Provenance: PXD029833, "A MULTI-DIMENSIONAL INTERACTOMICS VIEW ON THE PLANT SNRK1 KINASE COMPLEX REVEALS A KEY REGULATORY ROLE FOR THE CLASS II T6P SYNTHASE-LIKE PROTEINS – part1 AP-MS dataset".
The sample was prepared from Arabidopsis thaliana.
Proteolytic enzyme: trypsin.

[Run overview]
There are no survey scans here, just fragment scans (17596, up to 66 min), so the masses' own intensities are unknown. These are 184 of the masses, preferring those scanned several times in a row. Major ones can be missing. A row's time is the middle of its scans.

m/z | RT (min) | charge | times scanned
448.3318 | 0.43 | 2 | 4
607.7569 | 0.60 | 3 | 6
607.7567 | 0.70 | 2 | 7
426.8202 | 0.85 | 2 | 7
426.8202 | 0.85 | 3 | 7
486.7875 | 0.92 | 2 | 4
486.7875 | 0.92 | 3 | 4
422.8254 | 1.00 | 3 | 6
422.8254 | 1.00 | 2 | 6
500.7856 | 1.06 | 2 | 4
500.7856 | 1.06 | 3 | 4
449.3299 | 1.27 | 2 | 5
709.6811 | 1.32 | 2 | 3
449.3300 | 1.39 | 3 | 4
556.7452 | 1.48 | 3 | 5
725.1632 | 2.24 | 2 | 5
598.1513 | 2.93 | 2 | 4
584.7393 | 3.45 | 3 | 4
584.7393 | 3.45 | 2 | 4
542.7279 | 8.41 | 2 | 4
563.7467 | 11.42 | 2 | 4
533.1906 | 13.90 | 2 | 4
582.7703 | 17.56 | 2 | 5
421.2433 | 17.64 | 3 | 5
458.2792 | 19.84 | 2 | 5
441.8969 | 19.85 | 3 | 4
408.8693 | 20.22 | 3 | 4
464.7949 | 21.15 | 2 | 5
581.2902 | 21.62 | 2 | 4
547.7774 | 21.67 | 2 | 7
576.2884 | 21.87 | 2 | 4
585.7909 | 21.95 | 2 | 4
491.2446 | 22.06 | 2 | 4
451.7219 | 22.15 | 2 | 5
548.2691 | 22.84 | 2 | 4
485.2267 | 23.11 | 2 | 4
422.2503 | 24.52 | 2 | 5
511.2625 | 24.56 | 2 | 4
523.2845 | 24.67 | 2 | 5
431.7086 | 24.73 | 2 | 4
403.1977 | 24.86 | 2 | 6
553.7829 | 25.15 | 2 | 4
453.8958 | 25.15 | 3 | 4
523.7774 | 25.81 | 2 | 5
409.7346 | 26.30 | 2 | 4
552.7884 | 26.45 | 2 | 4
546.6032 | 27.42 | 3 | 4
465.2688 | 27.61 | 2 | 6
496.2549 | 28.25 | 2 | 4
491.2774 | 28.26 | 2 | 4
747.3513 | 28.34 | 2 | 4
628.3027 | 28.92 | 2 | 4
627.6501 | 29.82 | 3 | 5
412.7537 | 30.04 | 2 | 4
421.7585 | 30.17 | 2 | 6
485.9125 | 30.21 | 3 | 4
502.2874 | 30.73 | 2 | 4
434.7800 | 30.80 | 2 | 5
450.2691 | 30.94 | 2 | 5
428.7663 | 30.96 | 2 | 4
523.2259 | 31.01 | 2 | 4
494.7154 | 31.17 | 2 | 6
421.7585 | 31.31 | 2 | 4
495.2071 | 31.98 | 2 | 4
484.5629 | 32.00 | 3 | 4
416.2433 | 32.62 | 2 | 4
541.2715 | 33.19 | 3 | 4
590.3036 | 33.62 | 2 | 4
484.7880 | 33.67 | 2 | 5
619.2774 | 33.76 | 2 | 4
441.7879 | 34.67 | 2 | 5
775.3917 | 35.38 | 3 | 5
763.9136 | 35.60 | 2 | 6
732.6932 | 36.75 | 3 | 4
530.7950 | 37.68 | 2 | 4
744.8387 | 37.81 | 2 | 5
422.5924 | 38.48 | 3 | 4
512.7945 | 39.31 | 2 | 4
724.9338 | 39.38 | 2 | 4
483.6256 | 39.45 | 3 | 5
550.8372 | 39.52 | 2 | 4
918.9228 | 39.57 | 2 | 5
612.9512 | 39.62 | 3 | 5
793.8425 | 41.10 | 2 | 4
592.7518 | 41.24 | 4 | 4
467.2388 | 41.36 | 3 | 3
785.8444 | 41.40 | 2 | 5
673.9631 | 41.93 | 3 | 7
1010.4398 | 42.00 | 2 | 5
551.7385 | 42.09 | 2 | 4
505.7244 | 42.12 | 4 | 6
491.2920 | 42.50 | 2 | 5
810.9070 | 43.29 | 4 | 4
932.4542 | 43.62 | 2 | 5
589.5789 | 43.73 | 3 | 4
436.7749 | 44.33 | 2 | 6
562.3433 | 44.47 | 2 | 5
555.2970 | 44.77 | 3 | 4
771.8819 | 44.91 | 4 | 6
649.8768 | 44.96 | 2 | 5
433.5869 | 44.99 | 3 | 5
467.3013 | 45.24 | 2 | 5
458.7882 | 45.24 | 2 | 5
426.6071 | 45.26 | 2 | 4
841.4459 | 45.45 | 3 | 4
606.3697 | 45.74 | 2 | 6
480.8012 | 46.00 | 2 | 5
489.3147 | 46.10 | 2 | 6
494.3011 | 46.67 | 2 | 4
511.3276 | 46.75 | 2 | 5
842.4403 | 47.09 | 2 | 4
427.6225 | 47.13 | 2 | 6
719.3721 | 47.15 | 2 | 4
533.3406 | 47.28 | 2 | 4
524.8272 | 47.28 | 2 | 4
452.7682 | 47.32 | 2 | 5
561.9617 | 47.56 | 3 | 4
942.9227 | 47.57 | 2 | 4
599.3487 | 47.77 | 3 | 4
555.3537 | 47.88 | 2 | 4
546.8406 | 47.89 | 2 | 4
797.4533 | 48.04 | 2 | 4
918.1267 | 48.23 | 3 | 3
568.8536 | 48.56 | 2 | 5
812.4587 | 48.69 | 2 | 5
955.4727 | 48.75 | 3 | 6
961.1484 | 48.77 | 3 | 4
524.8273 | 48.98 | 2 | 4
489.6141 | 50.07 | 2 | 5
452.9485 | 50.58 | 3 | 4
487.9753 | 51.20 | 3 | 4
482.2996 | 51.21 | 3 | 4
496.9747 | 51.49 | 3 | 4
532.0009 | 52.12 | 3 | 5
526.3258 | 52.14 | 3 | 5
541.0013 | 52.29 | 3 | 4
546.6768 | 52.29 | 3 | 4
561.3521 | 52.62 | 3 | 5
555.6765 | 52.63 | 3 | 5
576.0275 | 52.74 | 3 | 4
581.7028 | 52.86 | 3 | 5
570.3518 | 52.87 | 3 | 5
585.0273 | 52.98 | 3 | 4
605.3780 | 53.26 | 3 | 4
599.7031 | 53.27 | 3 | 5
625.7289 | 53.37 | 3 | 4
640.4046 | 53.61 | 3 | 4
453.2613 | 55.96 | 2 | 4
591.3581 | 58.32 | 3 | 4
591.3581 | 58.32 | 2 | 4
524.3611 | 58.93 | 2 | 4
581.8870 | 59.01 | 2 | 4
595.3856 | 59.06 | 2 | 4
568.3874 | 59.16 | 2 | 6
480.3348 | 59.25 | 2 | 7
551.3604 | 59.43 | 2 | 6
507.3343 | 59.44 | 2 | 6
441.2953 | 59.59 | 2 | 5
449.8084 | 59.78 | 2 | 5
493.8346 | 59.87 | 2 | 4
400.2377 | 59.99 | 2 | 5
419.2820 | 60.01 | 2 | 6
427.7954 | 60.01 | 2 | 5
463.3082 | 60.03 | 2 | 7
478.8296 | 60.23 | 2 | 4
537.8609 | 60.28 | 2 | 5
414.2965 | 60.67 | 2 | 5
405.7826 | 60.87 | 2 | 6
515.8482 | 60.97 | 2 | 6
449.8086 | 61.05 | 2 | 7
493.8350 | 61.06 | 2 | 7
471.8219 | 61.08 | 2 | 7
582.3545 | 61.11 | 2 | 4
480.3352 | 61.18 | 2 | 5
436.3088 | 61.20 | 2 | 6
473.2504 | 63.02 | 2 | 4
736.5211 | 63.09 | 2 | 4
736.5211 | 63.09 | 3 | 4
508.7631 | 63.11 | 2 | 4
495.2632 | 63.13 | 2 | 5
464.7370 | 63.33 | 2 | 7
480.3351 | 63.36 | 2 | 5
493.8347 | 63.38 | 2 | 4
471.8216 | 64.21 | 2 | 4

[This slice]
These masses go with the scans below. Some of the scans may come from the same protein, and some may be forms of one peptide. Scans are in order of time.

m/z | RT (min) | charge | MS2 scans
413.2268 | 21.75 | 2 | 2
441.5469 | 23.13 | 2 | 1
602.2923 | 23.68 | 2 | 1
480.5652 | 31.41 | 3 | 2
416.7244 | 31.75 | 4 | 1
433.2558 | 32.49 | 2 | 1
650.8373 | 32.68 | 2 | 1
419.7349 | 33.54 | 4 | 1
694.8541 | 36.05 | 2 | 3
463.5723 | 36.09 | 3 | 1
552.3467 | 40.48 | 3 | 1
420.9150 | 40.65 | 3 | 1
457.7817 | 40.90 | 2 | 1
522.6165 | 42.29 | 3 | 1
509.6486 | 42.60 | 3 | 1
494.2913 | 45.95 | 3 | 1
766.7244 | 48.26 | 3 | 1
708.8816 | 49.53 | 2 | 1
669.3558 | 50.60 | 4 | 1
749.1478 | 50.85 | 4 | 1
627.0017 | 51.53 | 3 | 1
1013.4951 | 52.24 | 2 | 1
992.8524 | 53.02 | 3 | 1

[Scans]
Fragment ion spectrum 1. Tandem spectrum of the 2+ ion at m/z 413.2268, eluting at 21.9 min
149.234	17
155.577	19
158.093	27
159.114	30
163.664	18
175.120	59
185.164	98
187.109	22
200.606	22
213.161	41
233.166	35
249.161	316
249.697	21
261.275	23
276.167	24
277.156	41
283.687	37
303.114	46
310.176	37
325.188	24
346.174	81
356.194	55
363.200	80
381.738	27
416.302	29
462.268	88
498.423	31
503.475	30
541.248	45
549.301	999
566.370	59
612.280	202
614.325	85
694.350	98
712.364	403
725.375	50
Ions assigned: 158.093 [y1-NH3] | 159.114 [internal SV-CO] | 175.120 [y1] | 187.109 [internal SV] | 249.161 [a2] | 276.167 [y2] | 277.156 [b2] | 346.174 [b3-H2O] | 363.200 [y3] | 462.268 [y4] | 549.301 [y5] | 694.350 [y6-H2O] | 712.364 [y6]
Putative peptide: IYSVSTR
Certainty: 99%
Could also be: -
Protein: Multiple organellar RNA editing factor 8, chloroplastic/mitochondrial (MORF8, Q9LKA5)

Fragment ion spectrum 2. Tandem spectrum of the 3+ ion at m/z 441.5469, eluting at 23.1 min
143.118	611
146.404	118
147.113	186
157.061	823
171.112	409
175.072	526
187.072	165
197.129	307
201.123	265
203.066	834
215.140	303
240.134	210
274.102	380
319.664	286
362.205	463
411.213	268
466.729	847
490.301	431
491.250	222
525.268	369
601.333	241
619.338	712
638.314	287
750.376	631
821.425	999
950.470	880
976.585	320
Ions assigned: 143.118 [internal AV-CO] | 147.113 [y1] | 171.112 [internal AV] | 175.072 [a2] | 187.072 [internal DA] | 203.066 [b2] | 274.102 [b3] | 411.213 [y7++] | 466.729 [y8-H2O++] | 490.301 [y4] | 525.268 [y9++] | 601.333 [y5-H2O] | 619.338 [y5] | 750.376 [y6] | 821.425 [y7] | 950.470 [y8]
Putative peptide: SDAVEAMESQKK
Certainty: 99%
Could also be: -
Protein: Probable ATP synthase 24 kDa subunit, mitochondrial (At2g21870, Q9SJ12)

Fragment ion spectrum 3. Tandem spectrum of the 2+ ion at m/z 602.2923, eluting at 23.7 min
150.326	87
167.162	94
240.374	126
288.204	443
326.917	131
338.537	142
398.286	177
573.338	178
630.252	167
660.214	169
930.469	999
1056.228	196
Ions assigned: none made
Putative peptide: none found

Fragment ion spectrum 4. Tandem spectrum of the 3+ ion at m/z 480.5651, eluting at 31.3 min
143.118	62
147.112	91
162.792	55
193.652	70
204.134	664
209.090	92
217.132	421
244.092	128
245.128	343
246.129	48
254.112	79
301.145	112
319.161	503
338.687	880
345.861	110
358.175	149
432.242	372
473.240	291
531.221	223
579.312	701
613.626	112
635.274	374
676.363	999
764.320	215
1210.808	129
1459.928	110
Ions assigned: 147.112 [y1] | 204.134 [y2] | 217.132 [internal PF-CO] | 244.092 [internal GGE] | 245.128 [internal PF] | 301.145 [y3-H2O] | 319.161 [y3] | 338.687 [y6++] | 358.175 [b3] | 432.242 [y4] | 473.240 [internal PFID] | 579.312 [y5] | 635.274 [b6] | 676.363 [y6] | 764.320 [b7]
Putative peptide: NKDYGGEPFIDGK
Certainty: 75%
Could also be: NKDYGGEPFLDGK [25%]
Mass alone cannot separate the I and L versions.
Protein: Multiple organellar RNA editing factor 8, chloroplastic/mitochondrial (MORF8, Q9LKA5)

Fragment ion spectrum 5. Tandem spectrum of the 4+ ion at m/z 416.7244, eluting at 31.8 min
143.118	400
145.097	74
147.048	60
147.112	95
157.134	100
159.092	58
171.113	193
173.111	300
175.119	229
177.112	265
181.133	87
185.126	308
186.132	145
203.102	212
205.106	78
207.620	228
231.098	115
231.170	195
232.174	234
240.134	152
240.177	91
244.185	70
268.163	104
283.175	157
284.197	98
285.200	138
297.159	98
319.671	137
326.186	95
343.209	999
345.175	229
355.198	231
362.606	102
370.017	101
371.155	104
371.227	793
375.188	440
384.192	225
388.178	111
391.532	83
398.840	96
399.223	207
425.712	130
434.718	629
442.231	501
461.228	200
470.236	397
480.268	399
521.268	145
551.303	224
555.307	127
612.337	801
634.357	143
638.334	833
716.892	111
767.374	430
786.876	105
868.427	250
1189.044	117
Ions assigned: 143.118 [internal LG-CO] | 171.113 [internal LG] | 175.119 [y1] | 203.102 [internal TE-CO] | 231.098 [internal TE] | 240.134 [b2-H2O] | 268.163 [internal PLG] | 284.197 [internal LGL] | 319.671 [y6++] | 326.186 [y3-NH3] | 343.209 [y3] | 345.175 [b3] | 355.198 [internal SPLG] | 375.188 [y7-H2O++] | 384.192 [y7++] | 425.712 [y8-H2O++] | 434.718 [y8++] | 442.231 [b4] | 461.228 [y9-H2O++] | 470.236 [y9++] | 480.268 [y4] | 551.303 [y5] | 555.307 [b5] | 612.337 [b6] | 638.334 [y6] | 767.374 [y7] | 868.427 [y8]
Putative peptide: KESPLGLATESAHPAR
Certainty: 99%
Could also be: -
Protein: H/ACA ribonucleoprotein complex subunit 3-like protein (At2g20490, Q93XX8)

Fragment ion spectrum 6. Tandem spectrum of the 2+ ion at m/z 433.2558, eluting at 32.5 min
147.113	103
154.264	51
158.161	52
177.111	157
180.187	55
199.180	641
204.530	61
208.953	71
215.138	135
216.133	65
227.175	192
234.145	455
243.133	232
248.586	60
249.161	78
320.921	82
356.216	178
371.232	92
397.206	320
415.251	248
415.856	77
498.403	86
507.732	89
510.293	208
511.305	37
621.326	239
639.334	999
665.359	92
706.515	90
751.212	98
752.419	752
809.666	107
Ions assigned: 147.113 [y1] | 199.180 [a2] | 215.138 [internal LE-CO] | 216.133 [y2-H2O] | 227.175 [b2] | 234.145 [y2] | 243.133 [internal LE] | 356.216 [b3] | 397.206 [y3] | 510.293 [y4] | 621.326 [y5-H2O] | 639.334 [y5] | 752.419 [y6]
Putative peptide: ILELYSK
Certainty: 99%
Could also be: -
Protein: WPP domain-containing protein 2 (WPP2, Q9C500)

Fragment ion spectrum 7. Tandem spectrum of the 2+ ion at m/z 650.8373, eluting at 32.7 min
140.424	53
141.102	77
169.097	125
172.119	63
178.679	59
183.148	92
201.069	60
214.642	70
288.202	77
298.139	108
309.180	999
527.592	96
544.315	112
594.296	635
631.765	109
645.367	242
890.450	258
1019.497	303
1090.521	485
Ions assigned: 141.102 [internal PA-CO] | 169.097 [internal PA] | 183.148 [a2] | 288.202 [y2] | 298.139 [internal PAE] | 544.315 [y4] | 594.296 [y10++] | 645.367 [y5] | 890.450 [y7] | 1019.497 [y8] | 1090.521 [y9]
Putative peptide: LPAENMTQQIR
Certainty: 99%
Could also be: -
Protein: PB1 domain-containing protein (AN1_LOCUS7164, A0A654EQW2)

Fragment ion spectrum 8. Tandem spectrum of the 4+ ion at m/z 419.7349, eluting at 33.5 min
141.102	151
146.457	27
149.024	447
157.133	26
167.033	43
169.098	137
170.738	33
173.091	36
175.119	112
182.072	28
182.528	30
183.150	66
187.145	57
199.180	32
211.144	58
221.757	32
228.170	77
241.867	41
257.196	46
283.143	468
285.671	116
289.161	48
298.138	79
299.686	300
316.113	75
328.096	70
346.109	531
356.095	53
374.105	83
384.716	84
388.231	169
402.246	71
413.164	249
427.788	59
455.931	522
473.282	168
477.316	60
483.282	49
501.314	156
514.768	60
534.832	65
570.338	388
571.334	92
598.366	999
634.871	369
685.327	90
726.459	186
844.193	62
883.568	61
Ions assigned: 141.102 [internal PA-CO] | 169.098 [internal PA] | 175.119 [y1] | 183.150 [internal PL-CO] | 211.144 [internal PL] | 228.170 [internal VK] | 257.196 [internal KK] | 283.143 [a2] | 289.161 [y2] | 298.138 [internal PAE] | 299.686 [y5++] | 316.113 [internal AED] | 388.231 [y3] | 413.164 [internal PAED] | 427.788 [y7++] | 455.931 [y12+++] | 477.316 [y8++] | 501.314 [y4] | 534.832 [y9++] | 598.366 [y5] | 634.871 [y11++] | 726.459 [y6]
Putative peptide: FYPAEDVKKPLVNR
Certainty: 99%
Could also be: -
Protein: Large ribosomal subunit protein eL6z (RPL6A, Q9FZ76)

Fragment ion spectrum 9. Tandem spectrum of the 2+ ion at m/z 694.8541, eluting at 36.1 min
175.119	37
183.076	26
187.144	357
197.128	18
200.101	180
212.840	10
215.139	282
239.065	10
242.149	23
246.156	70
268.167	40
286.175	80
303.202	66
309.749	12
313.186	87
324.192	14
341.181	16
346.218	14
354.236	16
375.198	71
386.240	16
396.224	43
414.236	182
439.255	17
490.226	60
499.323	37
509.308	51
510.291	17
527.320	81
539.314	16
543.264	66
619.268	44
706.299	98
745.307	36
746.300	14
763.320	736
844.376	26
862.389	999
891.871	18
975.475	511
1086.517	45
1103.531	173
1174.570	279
Ions assigned: 175.119 [y1] | 187.144 [a2] | 197.128 [b2-H2O] | 200.101 [internal AQ] | 215.139 [b2] | 242.149 [internal QI] | 246.156 [y2] | 268.167 [b3-H2O] | 286.175 [b3] | 313.186 [internal LAQ] | 375.198 [y3] | 386.240 [a4] | 396.224 [b4-H2O] | 414.236 [b4] | 490.226 [y4] | 499.323 [a5] | 509.308 [b5-H2O] | 510.291 [b5-NH3] | 527.320 [b5] | 543.264 [y10-H2O++] | 619.268 [y5] | 706.299 [y6] | 745.307 [y7-H2O] | 746.300 [y7-NH3] | 763.320 [y7] | 844.376 [y8-H2O] | 862.389 [y8] | 975.475 [y9] | 1103.531 [y10] | 1174.570 [y11]
Putative peptide: TLAQIVGSEDEAR
Certainty: 99%
Could also be: -
Protein: Multiple organellar RNA editing factor 8, chloroplastic/mitochondrial (MORF8, Q9LKA5)

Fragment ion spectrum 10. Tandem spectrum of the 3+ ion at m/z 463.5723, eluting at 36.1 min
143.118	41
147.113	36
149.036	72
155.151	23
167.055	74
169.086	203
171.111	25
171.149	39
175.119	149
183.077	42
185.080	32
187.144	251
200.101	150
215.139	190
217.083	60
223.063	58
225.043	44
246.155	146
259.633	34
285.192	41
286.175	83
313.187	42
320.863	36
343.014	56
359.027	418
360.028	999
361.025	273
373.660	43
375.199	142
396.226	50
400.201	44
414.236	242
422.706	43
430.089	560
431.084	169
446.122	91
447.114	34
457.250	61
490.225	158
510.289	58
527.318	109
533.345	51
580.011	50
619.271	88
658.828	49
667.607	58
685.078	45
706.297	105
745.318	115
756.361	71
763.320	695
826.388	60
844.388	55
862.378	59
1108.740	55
Same neutral mass as scan 9, in a different charge state and at about the same time. Recurring here: scan 9's b5, y1, y2, y3, y4, y5, y6 and y7.
Ions assigned: 175.119 [y1] | 187.144 [a2] | 215.139 [b2] | 246.155 [y2] | 286.175 [b3] | 313.187 [internal LAQ] | 375.199 [y3] | 396.226 [b4-H2O] | 414.236 [b4] | 490.225 [y4] | 510.289 [b5-NH3] | 527.318 [b5] | 619.271 [y5] | 706.297 [y6] | 745.318 [y7-H2O] | 763.320 [y7]
Putative peptide: TLAQIVGSEDEAR
Certainty: 99%
Could also be: -
Protein: Multiple organellar RNA editing factor 8, chloroplastic/mitochondrial (MORF8, Q9LKA5)

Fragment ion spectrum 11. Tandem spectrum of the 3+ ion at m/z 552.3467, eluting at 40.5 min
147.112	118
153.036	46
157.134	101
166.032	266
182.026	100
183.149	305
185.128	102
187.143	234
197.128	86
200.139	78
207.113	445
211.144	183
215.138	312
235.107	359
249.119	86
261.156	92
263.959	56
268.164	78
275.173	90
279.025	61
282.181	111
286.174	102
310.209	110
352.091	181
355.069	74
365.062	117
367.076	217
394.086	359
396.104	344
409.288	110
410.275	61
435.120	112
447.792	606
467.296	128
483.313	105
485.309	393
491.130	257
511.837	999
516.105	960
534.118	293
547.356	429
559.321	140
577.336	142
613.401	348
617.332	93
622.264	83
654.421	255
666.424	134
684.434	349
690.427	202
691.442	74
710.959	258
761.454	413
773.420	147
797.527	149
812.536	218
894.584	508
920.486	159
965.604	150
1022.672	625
Ions assigned: 147.112 [y1] | 275.173 [y3] | 282.181 [internal LAP] | 410.275 [internal PIAK] | 447.792 [y9++] | 483.313 [y10++] | 485.309 [y5] | 559.321 [b5-H2O] | 577.336 [b5] | 613.401 [y6] | 684.434 [y7] | 690.427 [b6] | 761.454 [b7] | 797.527 [y8] | 894.584 [y9] | 965.604 [y10]
Putative peptide: KYAITLAPIAKPLAGK
Certainty: 99%
Could also be: -
Protein: H/ACA ribonucleoprotein complex subunit 2-like protein (At5g08180, Q9LEY9)

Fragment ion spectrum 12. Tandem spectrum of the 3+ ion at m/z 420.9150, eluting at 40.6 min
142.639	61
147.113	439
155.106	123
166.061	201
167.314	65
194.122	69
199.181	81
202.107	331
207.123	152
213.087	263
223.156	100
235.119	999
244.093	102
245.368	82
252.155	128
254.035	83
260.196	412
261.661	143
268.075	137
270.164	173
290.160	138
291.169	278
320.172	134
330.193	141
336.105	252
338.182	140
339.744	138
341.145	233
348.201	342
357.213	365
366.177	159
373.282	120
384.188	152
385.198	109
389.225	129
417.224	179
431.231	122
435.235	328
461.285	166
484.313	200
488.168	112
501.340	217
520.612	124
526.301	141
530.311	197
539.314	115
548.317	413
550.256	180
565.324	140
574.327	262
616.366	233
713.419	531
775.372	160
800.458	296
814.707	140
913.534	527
Ions assigned: 147.113 [y1] | 207.123 [internal PH-CO] | 213.087 [internal PD] | 235.119 [internal PH] | 244.093 [internal DQ] | 260.196 [y2] | 320.172 [internal HLS-H2O] | 330.193 [b3-H2O] | 338.182 [internal HLS] | 341.145 [internal PDQ] | 348.201 [b3] | 357.213 [y6++] | 373.282 [y3] | 435.235 [internal PHLS] | 461.285 [b4] | 484.313 [y4-NH3] | 501.340 [y4] | 530.311 [b5-H2O] | 548.317 [b5] | 565.324 [y10-H2O++] | 574.327 [y10++] | 616.366 [y5] | 713.419 [y6] | 800.458 [y7] | 913.534 [y8]
Putative peptide: LPHLSPDQILK
Certainty: 99%
Could also be: -
Protein: COP9 signalosome complex subunit 7 (CSN7, Q94JU3)

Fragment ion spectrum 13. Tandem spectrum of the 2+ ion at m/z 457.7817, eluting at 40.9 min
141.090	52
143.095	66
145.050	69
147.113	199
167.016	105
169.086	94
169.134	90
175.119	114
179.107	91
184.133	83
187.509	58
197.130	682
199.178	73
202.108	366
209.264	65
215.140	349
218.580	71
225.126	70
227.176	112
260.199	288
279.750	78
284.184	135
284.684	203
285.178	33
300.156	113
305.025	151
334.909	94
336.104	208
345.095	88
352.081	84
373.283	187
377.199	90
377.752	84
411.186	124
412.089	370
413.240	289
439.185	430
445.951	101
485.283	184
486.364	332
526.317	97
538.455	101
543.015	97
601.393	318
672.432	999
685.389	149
Ions assigned: 147.113 [y1] | 215.140 [a2] | 225.126 [b2-H2O] | 260.199 [y2] | 300.156 [internal IAD] | 373.283 [y3] | 411.186 [b4-H2O] | 413.240 [internal IADI] | 486.364 [y4] | 601.393 [y5] | 672.432 [y6]
Putative peptide: EIADILLK
Certainty: 98%
Could also be: -
Protein: Chaperone protein ClpC1, chloroplastic (CLPC1, Q9FI56)

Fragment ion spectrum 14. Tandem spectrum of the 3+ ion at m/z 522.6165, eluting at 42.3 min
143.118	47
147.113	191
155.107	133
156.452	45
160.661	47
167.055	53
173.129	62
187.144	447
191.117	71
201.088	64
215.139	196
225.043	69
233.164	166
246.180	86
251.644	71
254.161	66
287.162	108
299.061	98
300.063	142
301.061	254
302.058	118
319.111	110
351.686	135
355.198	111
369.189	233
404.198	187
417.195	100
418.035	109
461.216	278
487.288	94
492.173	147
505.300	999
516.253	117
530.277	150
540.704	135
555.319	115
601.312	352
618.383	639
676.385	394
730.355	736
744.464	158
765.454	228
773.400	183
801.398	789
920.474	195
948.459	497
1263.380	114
Ions assigned: 147.113 [y1] | 201.088 [internal AE] | 246.180 [y2] | 417.195 [b3] | 487.288 [y5-H2O] | 505.300 [y5] | 530.277 [b4] | 601.312 [b5] | 618.383 [y6] | 730.355 [b6] | 765.454 [y7] | 773.400 [a7] | 801.398 [b7] | 948.459 [b8]
Putative peptide: MREIAEAFLGTTVK
Certainty: 99%
Could also be: -
Protein: Heat shock 70 kDa protein 2 (HSP70-2, P22954)

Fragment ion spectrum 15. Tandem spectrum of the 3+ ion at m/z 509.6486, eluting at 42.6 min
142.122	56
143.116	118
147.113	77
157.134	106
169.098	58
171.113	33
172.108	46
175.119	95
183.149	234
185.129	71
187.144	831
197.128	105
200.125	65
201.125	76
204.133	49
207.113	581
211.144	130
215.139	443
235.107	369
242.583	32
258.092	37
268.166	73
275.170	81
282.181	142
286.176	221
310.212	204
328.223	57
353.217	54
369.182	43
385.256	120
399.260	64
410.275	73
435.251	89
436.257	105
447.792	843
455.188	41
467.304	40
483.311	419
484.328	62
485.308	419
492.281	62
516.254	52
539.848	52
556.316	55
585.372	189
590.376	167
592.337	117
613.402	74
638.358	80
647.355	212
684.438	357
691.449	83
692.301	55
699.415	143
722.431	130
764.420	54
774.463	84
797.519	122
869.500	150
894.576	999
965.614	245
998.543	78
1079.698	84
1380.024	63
Relative to scan 11, this peptide measures about 128.09 Da lighter. The peaks in common include that scan's y5, y6, y7, y8, y9, y9++, y10 and y10++.
Ions assigned: 147.113 [y1] | 157.134 [internal AI-CO] | 169.098 [internal AP] | 183.149 [internal PI-CO] | 185.129 [internal AI] | 187.144 [internal IT-CO] | 197.128 [internal IT-H2O] | 204.133 [y2] | 207.113 [a2] | 211.144 [internal PI] | 215.139 [internal IT] | 235.107 [b2] | 268.166 [internal AIT-H2O] | 275.170 [y3] | 282.181 [internal LAP] | 286.176 [internal AIT] | 310.212 [internal ITL-H2O] | 328.223 [internal ITL] | 353.217 [internal APIA] | 399.260 [internal AITL] | 410.275 [internal PIAK] | 447.792 [y9++] | 483.311 [y10++] | 485.308 [y5] | 539.848 [y11++] | 590.376 [y12++] | 613.402 [y6] | 684.438 [y7] | 797.519 [y8] | 894.576 [y9] | 965.614 [y10]
Putative peptide: YAITLAPIAKPLAGK
Certainty: 99%
Could also be: -
Protein: H/ACA ribonucleoprotein complex subunit 2-like protein (At5g08180, Q9LEY9)

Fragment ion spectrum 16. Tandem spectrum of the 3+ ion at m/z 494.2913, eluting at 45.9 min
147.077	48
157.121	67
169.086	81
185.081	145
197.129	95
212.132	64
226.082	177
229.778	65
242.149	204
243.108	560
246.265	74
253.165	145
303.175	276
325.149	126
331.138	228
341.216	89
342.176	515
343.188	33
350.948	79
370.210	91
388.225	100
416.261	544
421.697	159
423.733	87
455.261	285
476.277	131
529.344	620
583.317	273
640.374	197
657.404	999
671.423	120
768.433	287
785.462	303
Ions assigned: 147.077 [y1] | 226.082 [b2-NH3] | 242.149 [internal LQ] | 243.108 [b2] | 303.175 [y2] | 325.149 [b3-NH3] | 341.216 [internal QVL] | 342.176 [b3] | 370.210 [internal QLQ] | 416.261 [y3] | 455.261 [b4] | 529.344 [y4] | 583.317 [b5] | 640.374 [y5-NH3] | 657.404 [y5] | 768.433 [y6-NH3] | 785.462 [y6]
Putative peptide: NQVLQLQQILRQ
Certainty: 99%
Could also be: -
Protein: ESP1 (AXX17_At1g68120, A0A178W8Y4)

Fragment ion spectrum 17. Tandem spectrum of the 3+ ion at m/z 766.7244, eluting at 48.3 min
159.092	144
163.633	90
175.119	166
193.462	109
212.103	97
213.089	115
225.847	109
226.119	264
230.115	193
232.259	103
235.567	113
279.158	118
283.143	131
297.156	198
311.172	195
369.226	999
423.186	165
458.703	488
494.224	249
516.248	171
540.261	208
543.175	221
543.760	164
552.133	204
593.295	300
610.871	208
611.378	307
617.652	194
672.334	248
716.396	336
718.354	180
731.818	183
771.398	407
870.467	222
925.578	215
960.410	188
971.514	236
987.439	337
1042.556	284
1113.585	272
Ions assigned: 175.119 [y1] | 212.103 [b2-H2O] | 213.089 [b2-NH3] | 230.115 [b2] | 283.143 [b3-H2O] | 369.226 [y3] | 672.334 [y6] | 771.398 [y7] | 870.467 [y8] | 971.514 [y9] | 987.439 [b11] | 1042.556 [y10] | 1113.585 [y11]
Putative peptide: TQAESDAAAAAVVAATVVSTDPPR
Certainty: 90%
Could also be: -
Protein: HMG-Y-related protein A (HMGA, Q43386)

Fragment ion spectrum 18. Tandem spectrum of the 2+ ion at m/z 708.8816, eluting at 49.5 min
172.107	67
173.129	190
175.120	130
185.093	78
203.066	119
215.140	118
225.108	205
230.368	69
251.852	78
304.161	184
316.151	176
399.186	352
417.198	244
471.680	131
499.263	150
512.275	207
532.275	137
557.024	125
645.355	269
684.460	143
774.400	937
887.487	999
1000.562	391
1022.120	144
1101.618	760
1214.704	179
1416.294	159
Ions assigned: 175.120 [y1] | 203.066 [b2] | 215.140 [internal IT] | 304.161 [y2] | 316.151 [b3] | 399.186 [b4-H2O] | 417.198 [b4] | 512.275 [b5-H2O] | 532.275 [y4] | 645.355 [y5] | 774.400 [y6] | 887.487 [y7] | 1000.562 [y8] | 1101.618 [y9] | 1214.704 [y10]
Putative peptide: SDITLIELVEER
Certainty: 99%
Could also be: -
Protein: Alpha-taxilin-like protein (At5g50840, F4KAG0)

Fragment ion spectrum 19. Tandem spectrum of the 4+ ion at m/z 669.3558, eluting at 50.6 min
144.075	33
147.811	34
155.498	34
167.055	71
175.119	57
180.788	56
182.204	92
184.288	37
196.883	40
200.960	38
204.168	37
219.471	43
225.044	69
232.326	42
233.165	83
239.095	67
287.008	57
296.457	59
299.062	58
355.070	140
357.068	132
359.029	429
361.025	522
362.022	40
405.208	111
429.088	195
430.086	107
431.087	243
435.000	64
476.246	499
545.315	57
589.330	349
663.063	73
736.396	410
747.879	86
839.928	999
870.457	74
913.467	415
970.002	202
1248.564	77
Ions assigned: 175.119 [y1] | 405.208 [y3] | 476.246 [y4] | 589.330 [y5] | 736.396 [y6] | 839.928 [b15++] | 913.467 [b16++] | 970.002 [b17++]
Putative peptide: IATLELFRPHGEAQDFLFIATER
Certainty: 90%
Could also be: -
Protein: DNA damage-binding protein 1a (DDB1A, Q9M0V3)

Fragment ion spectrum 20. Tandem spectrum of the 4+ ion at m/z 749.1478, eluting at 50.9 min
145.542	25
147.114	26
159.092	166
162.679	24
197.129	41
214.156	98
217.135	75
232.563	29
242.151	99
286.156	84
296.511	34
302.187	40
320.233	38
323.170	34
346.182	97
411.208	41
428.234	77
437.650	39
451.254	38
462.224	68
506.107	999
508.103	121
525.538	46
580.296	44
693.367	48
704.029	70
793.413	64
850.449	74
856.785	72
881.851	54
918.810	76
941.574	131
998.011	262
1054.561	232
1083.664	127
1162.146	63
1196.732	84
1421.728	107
Ions assigned: 147.114 [y1] | 159.092 [imm W] | 214.156 [a2] | 242.151 [b2] | 346.182 [internal PFT] | 411.208 [b3-NH3] | 428.234 [b3] | 462.224 [y4] | 998.011 [y18++] | 1054.561 [y19++]
Putative peptide: QLWPFTIISGTAEKPMIVVEYKGEEK
Certainty: 90%
Could also be: -
Protein: Heat shock 70 kDa protein 2 (HSP70-2, P22954)

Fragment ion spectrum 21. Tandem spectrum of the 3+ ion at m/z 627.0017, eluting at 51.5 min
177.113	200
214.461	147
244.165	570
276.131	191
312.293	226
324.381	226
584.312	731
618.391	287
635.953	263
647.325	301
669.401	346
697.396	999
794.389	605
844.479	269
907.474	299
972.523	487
Ions assigned: 244.165 [y2] | 584.312 [b5] | 647.325 [y6] | 669.401 [a6] | 697.396 [b6] | 794.389 [y7] | 844.479 [b7] | 907.474 [y8] | 972.523 [b8]
Putative peptide: RDQALLFQIFNSAMPK
Certainty: 90%
Could also be: -
Protein: AT1G06500 protein (At1g06500, Q8VY54)

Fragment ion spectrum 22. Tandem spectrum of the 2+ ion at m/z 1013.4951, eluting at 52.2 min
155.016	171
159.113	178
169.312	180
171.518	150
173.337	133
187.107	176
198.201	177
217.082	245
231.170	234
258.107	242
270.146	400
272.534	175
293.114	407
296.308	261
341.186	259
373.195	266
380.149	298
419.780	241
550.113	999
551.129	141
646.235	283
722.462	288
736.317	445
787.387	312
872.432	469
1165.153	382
Ions assigned: 217.082 [b2] | 231.170 [y2] | 380.149 [b3] | 736.317 [b6]
Putative peptide: TDYEQVSDDIKELATSVI
Certainty: 60%
Could also be: -
Protein: H/ACA ribonucleoprotein complex subunit 2-like protein (At5g08180, Q9LEY9), if the peptide is right

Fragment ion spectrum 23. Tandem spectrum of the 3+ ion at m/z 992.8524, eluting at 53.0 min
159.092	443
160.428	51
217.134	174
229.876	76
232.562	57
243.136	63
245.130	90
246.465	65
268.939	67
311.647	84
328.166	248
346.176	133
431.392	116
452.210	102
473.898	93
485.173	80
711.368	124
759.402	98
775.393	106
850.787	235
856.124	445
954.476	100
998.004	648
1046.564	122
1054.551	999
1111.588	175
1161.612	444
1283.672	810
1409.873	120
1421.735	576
Ions assigned: 159.092 [imm W] | 217.134 [internal PF-CO] | 245.130 [internal PF] | 328.166 [internal PFT-H2O] | 346.176 [internal PFT] | 711.368 [y12++] | 998.004 [y18++] | 1054.551 [y19++] | 1161.612 [y21++] | 1283.672 [y23++] | 1421.735 [y12]
Putative peptide: [-17.0265]-QLWPFTIISGTAEKPMIVVEYKGEEK
Certainty: 60%
Could also be: -
Protein: Heat shock 70 kDa protein 2 (HSP70-2, P22954), if the peptide is right

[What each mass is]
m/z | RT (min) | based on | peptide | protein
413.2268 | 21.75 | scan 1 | IYSVSTR | MORF8
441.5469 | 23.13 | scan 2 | SDAVEAMESQKK | At2g21870
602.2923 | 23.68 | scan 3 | not assigned | -
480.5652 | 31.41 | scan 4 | NKDYGGEPFIDGK (I or L uncertain) | MORF8
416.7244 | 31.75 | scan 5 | KESPLGLATESAHPAR | At2g20490
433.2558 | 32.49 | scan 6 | ILELYSK | WPP2
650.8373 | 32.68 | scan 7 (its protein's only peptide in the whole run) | LPAENMTQQIR | PB1 domain-containing protein (A0A654EQW2) (rests on one peptide)
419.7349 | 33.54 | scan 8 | FYPAEDVKKPLVNR | RPL6A
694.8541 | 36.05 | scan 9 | TLAQIVGSEDEAR | MORF8
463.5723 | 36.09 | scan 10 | TLAQIVGSEDEAR | MORF8
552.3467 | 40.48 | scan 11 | KYAITLAPIAKPLAGK | At5g08180
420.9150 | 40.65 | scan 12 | LPHLSPDQILK | CSN7
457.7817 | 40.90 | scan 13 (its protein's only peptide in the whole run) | EIADILLK | CLPC1 (rests on one peptide)
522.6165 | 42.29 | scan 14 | MREIAEAFLGTTVK | HSP70-2
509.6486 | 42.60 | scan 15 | YAITLAPIAKPLAGK | At5g08180
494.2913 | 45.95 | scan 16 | NQVLQLQQILRQ | ESP1 (A0A178W8Y4)
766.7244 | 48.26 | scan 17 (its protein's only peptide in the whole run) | TQAESDAAAAAVVAATVVSTDPPR | HMGA (rests on one peptide)
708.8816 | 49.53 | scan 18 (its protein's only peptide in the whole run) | SDITLIELVEER | Alpha-taxilin-like protein (F4KAG0) (rests on one peptide)
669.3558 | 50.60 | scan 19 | IATLELFRPHGEAQDFLFIATER | DDB1A
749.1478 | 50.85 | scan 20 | QLWPFTIISGTAEKPMIVVEYKGEEK | HSP70-2
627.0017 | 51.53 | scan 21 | RDQALLFQIFNSAMPK | AT1G06500 protein (Q8VY54)
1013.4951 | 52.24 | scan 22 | TDYEQVSDDIKELATSVI (uncertain) | At5g08180, if the peptide is right
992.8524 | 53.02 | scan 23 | [-17.0265]-QLWPFTIISGTAEKPMIVVEYKGEEK (uncertain) | HSP70-2, if the peptide is right

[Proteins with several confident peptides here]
- Scans 1, 4, 9 and 10: 3 peptides of Multiple organellar RNA editing factor 8, chloroplastic/mitochondrial (MORF8, Q9LKA5). These scans cover residues 123-135, 138-144 and 180-192 of its 395 residues.
- Scans 11 and 15: 2 peptides of H/ACA ribonucleoprotein complex subunit 2-like protein (At5g08180, Q9LEY9). These scans cover residues 17-32 of its 156 residues. Scan 22 may belong here too.
- Scans 14 and 20: 2 peptides of Heat shock 70 kDa protein 2 (HSP70-2, P22954). These scans cover residues 91-116 and 131-144 of its 653 residues. Scan 23 may belong here too.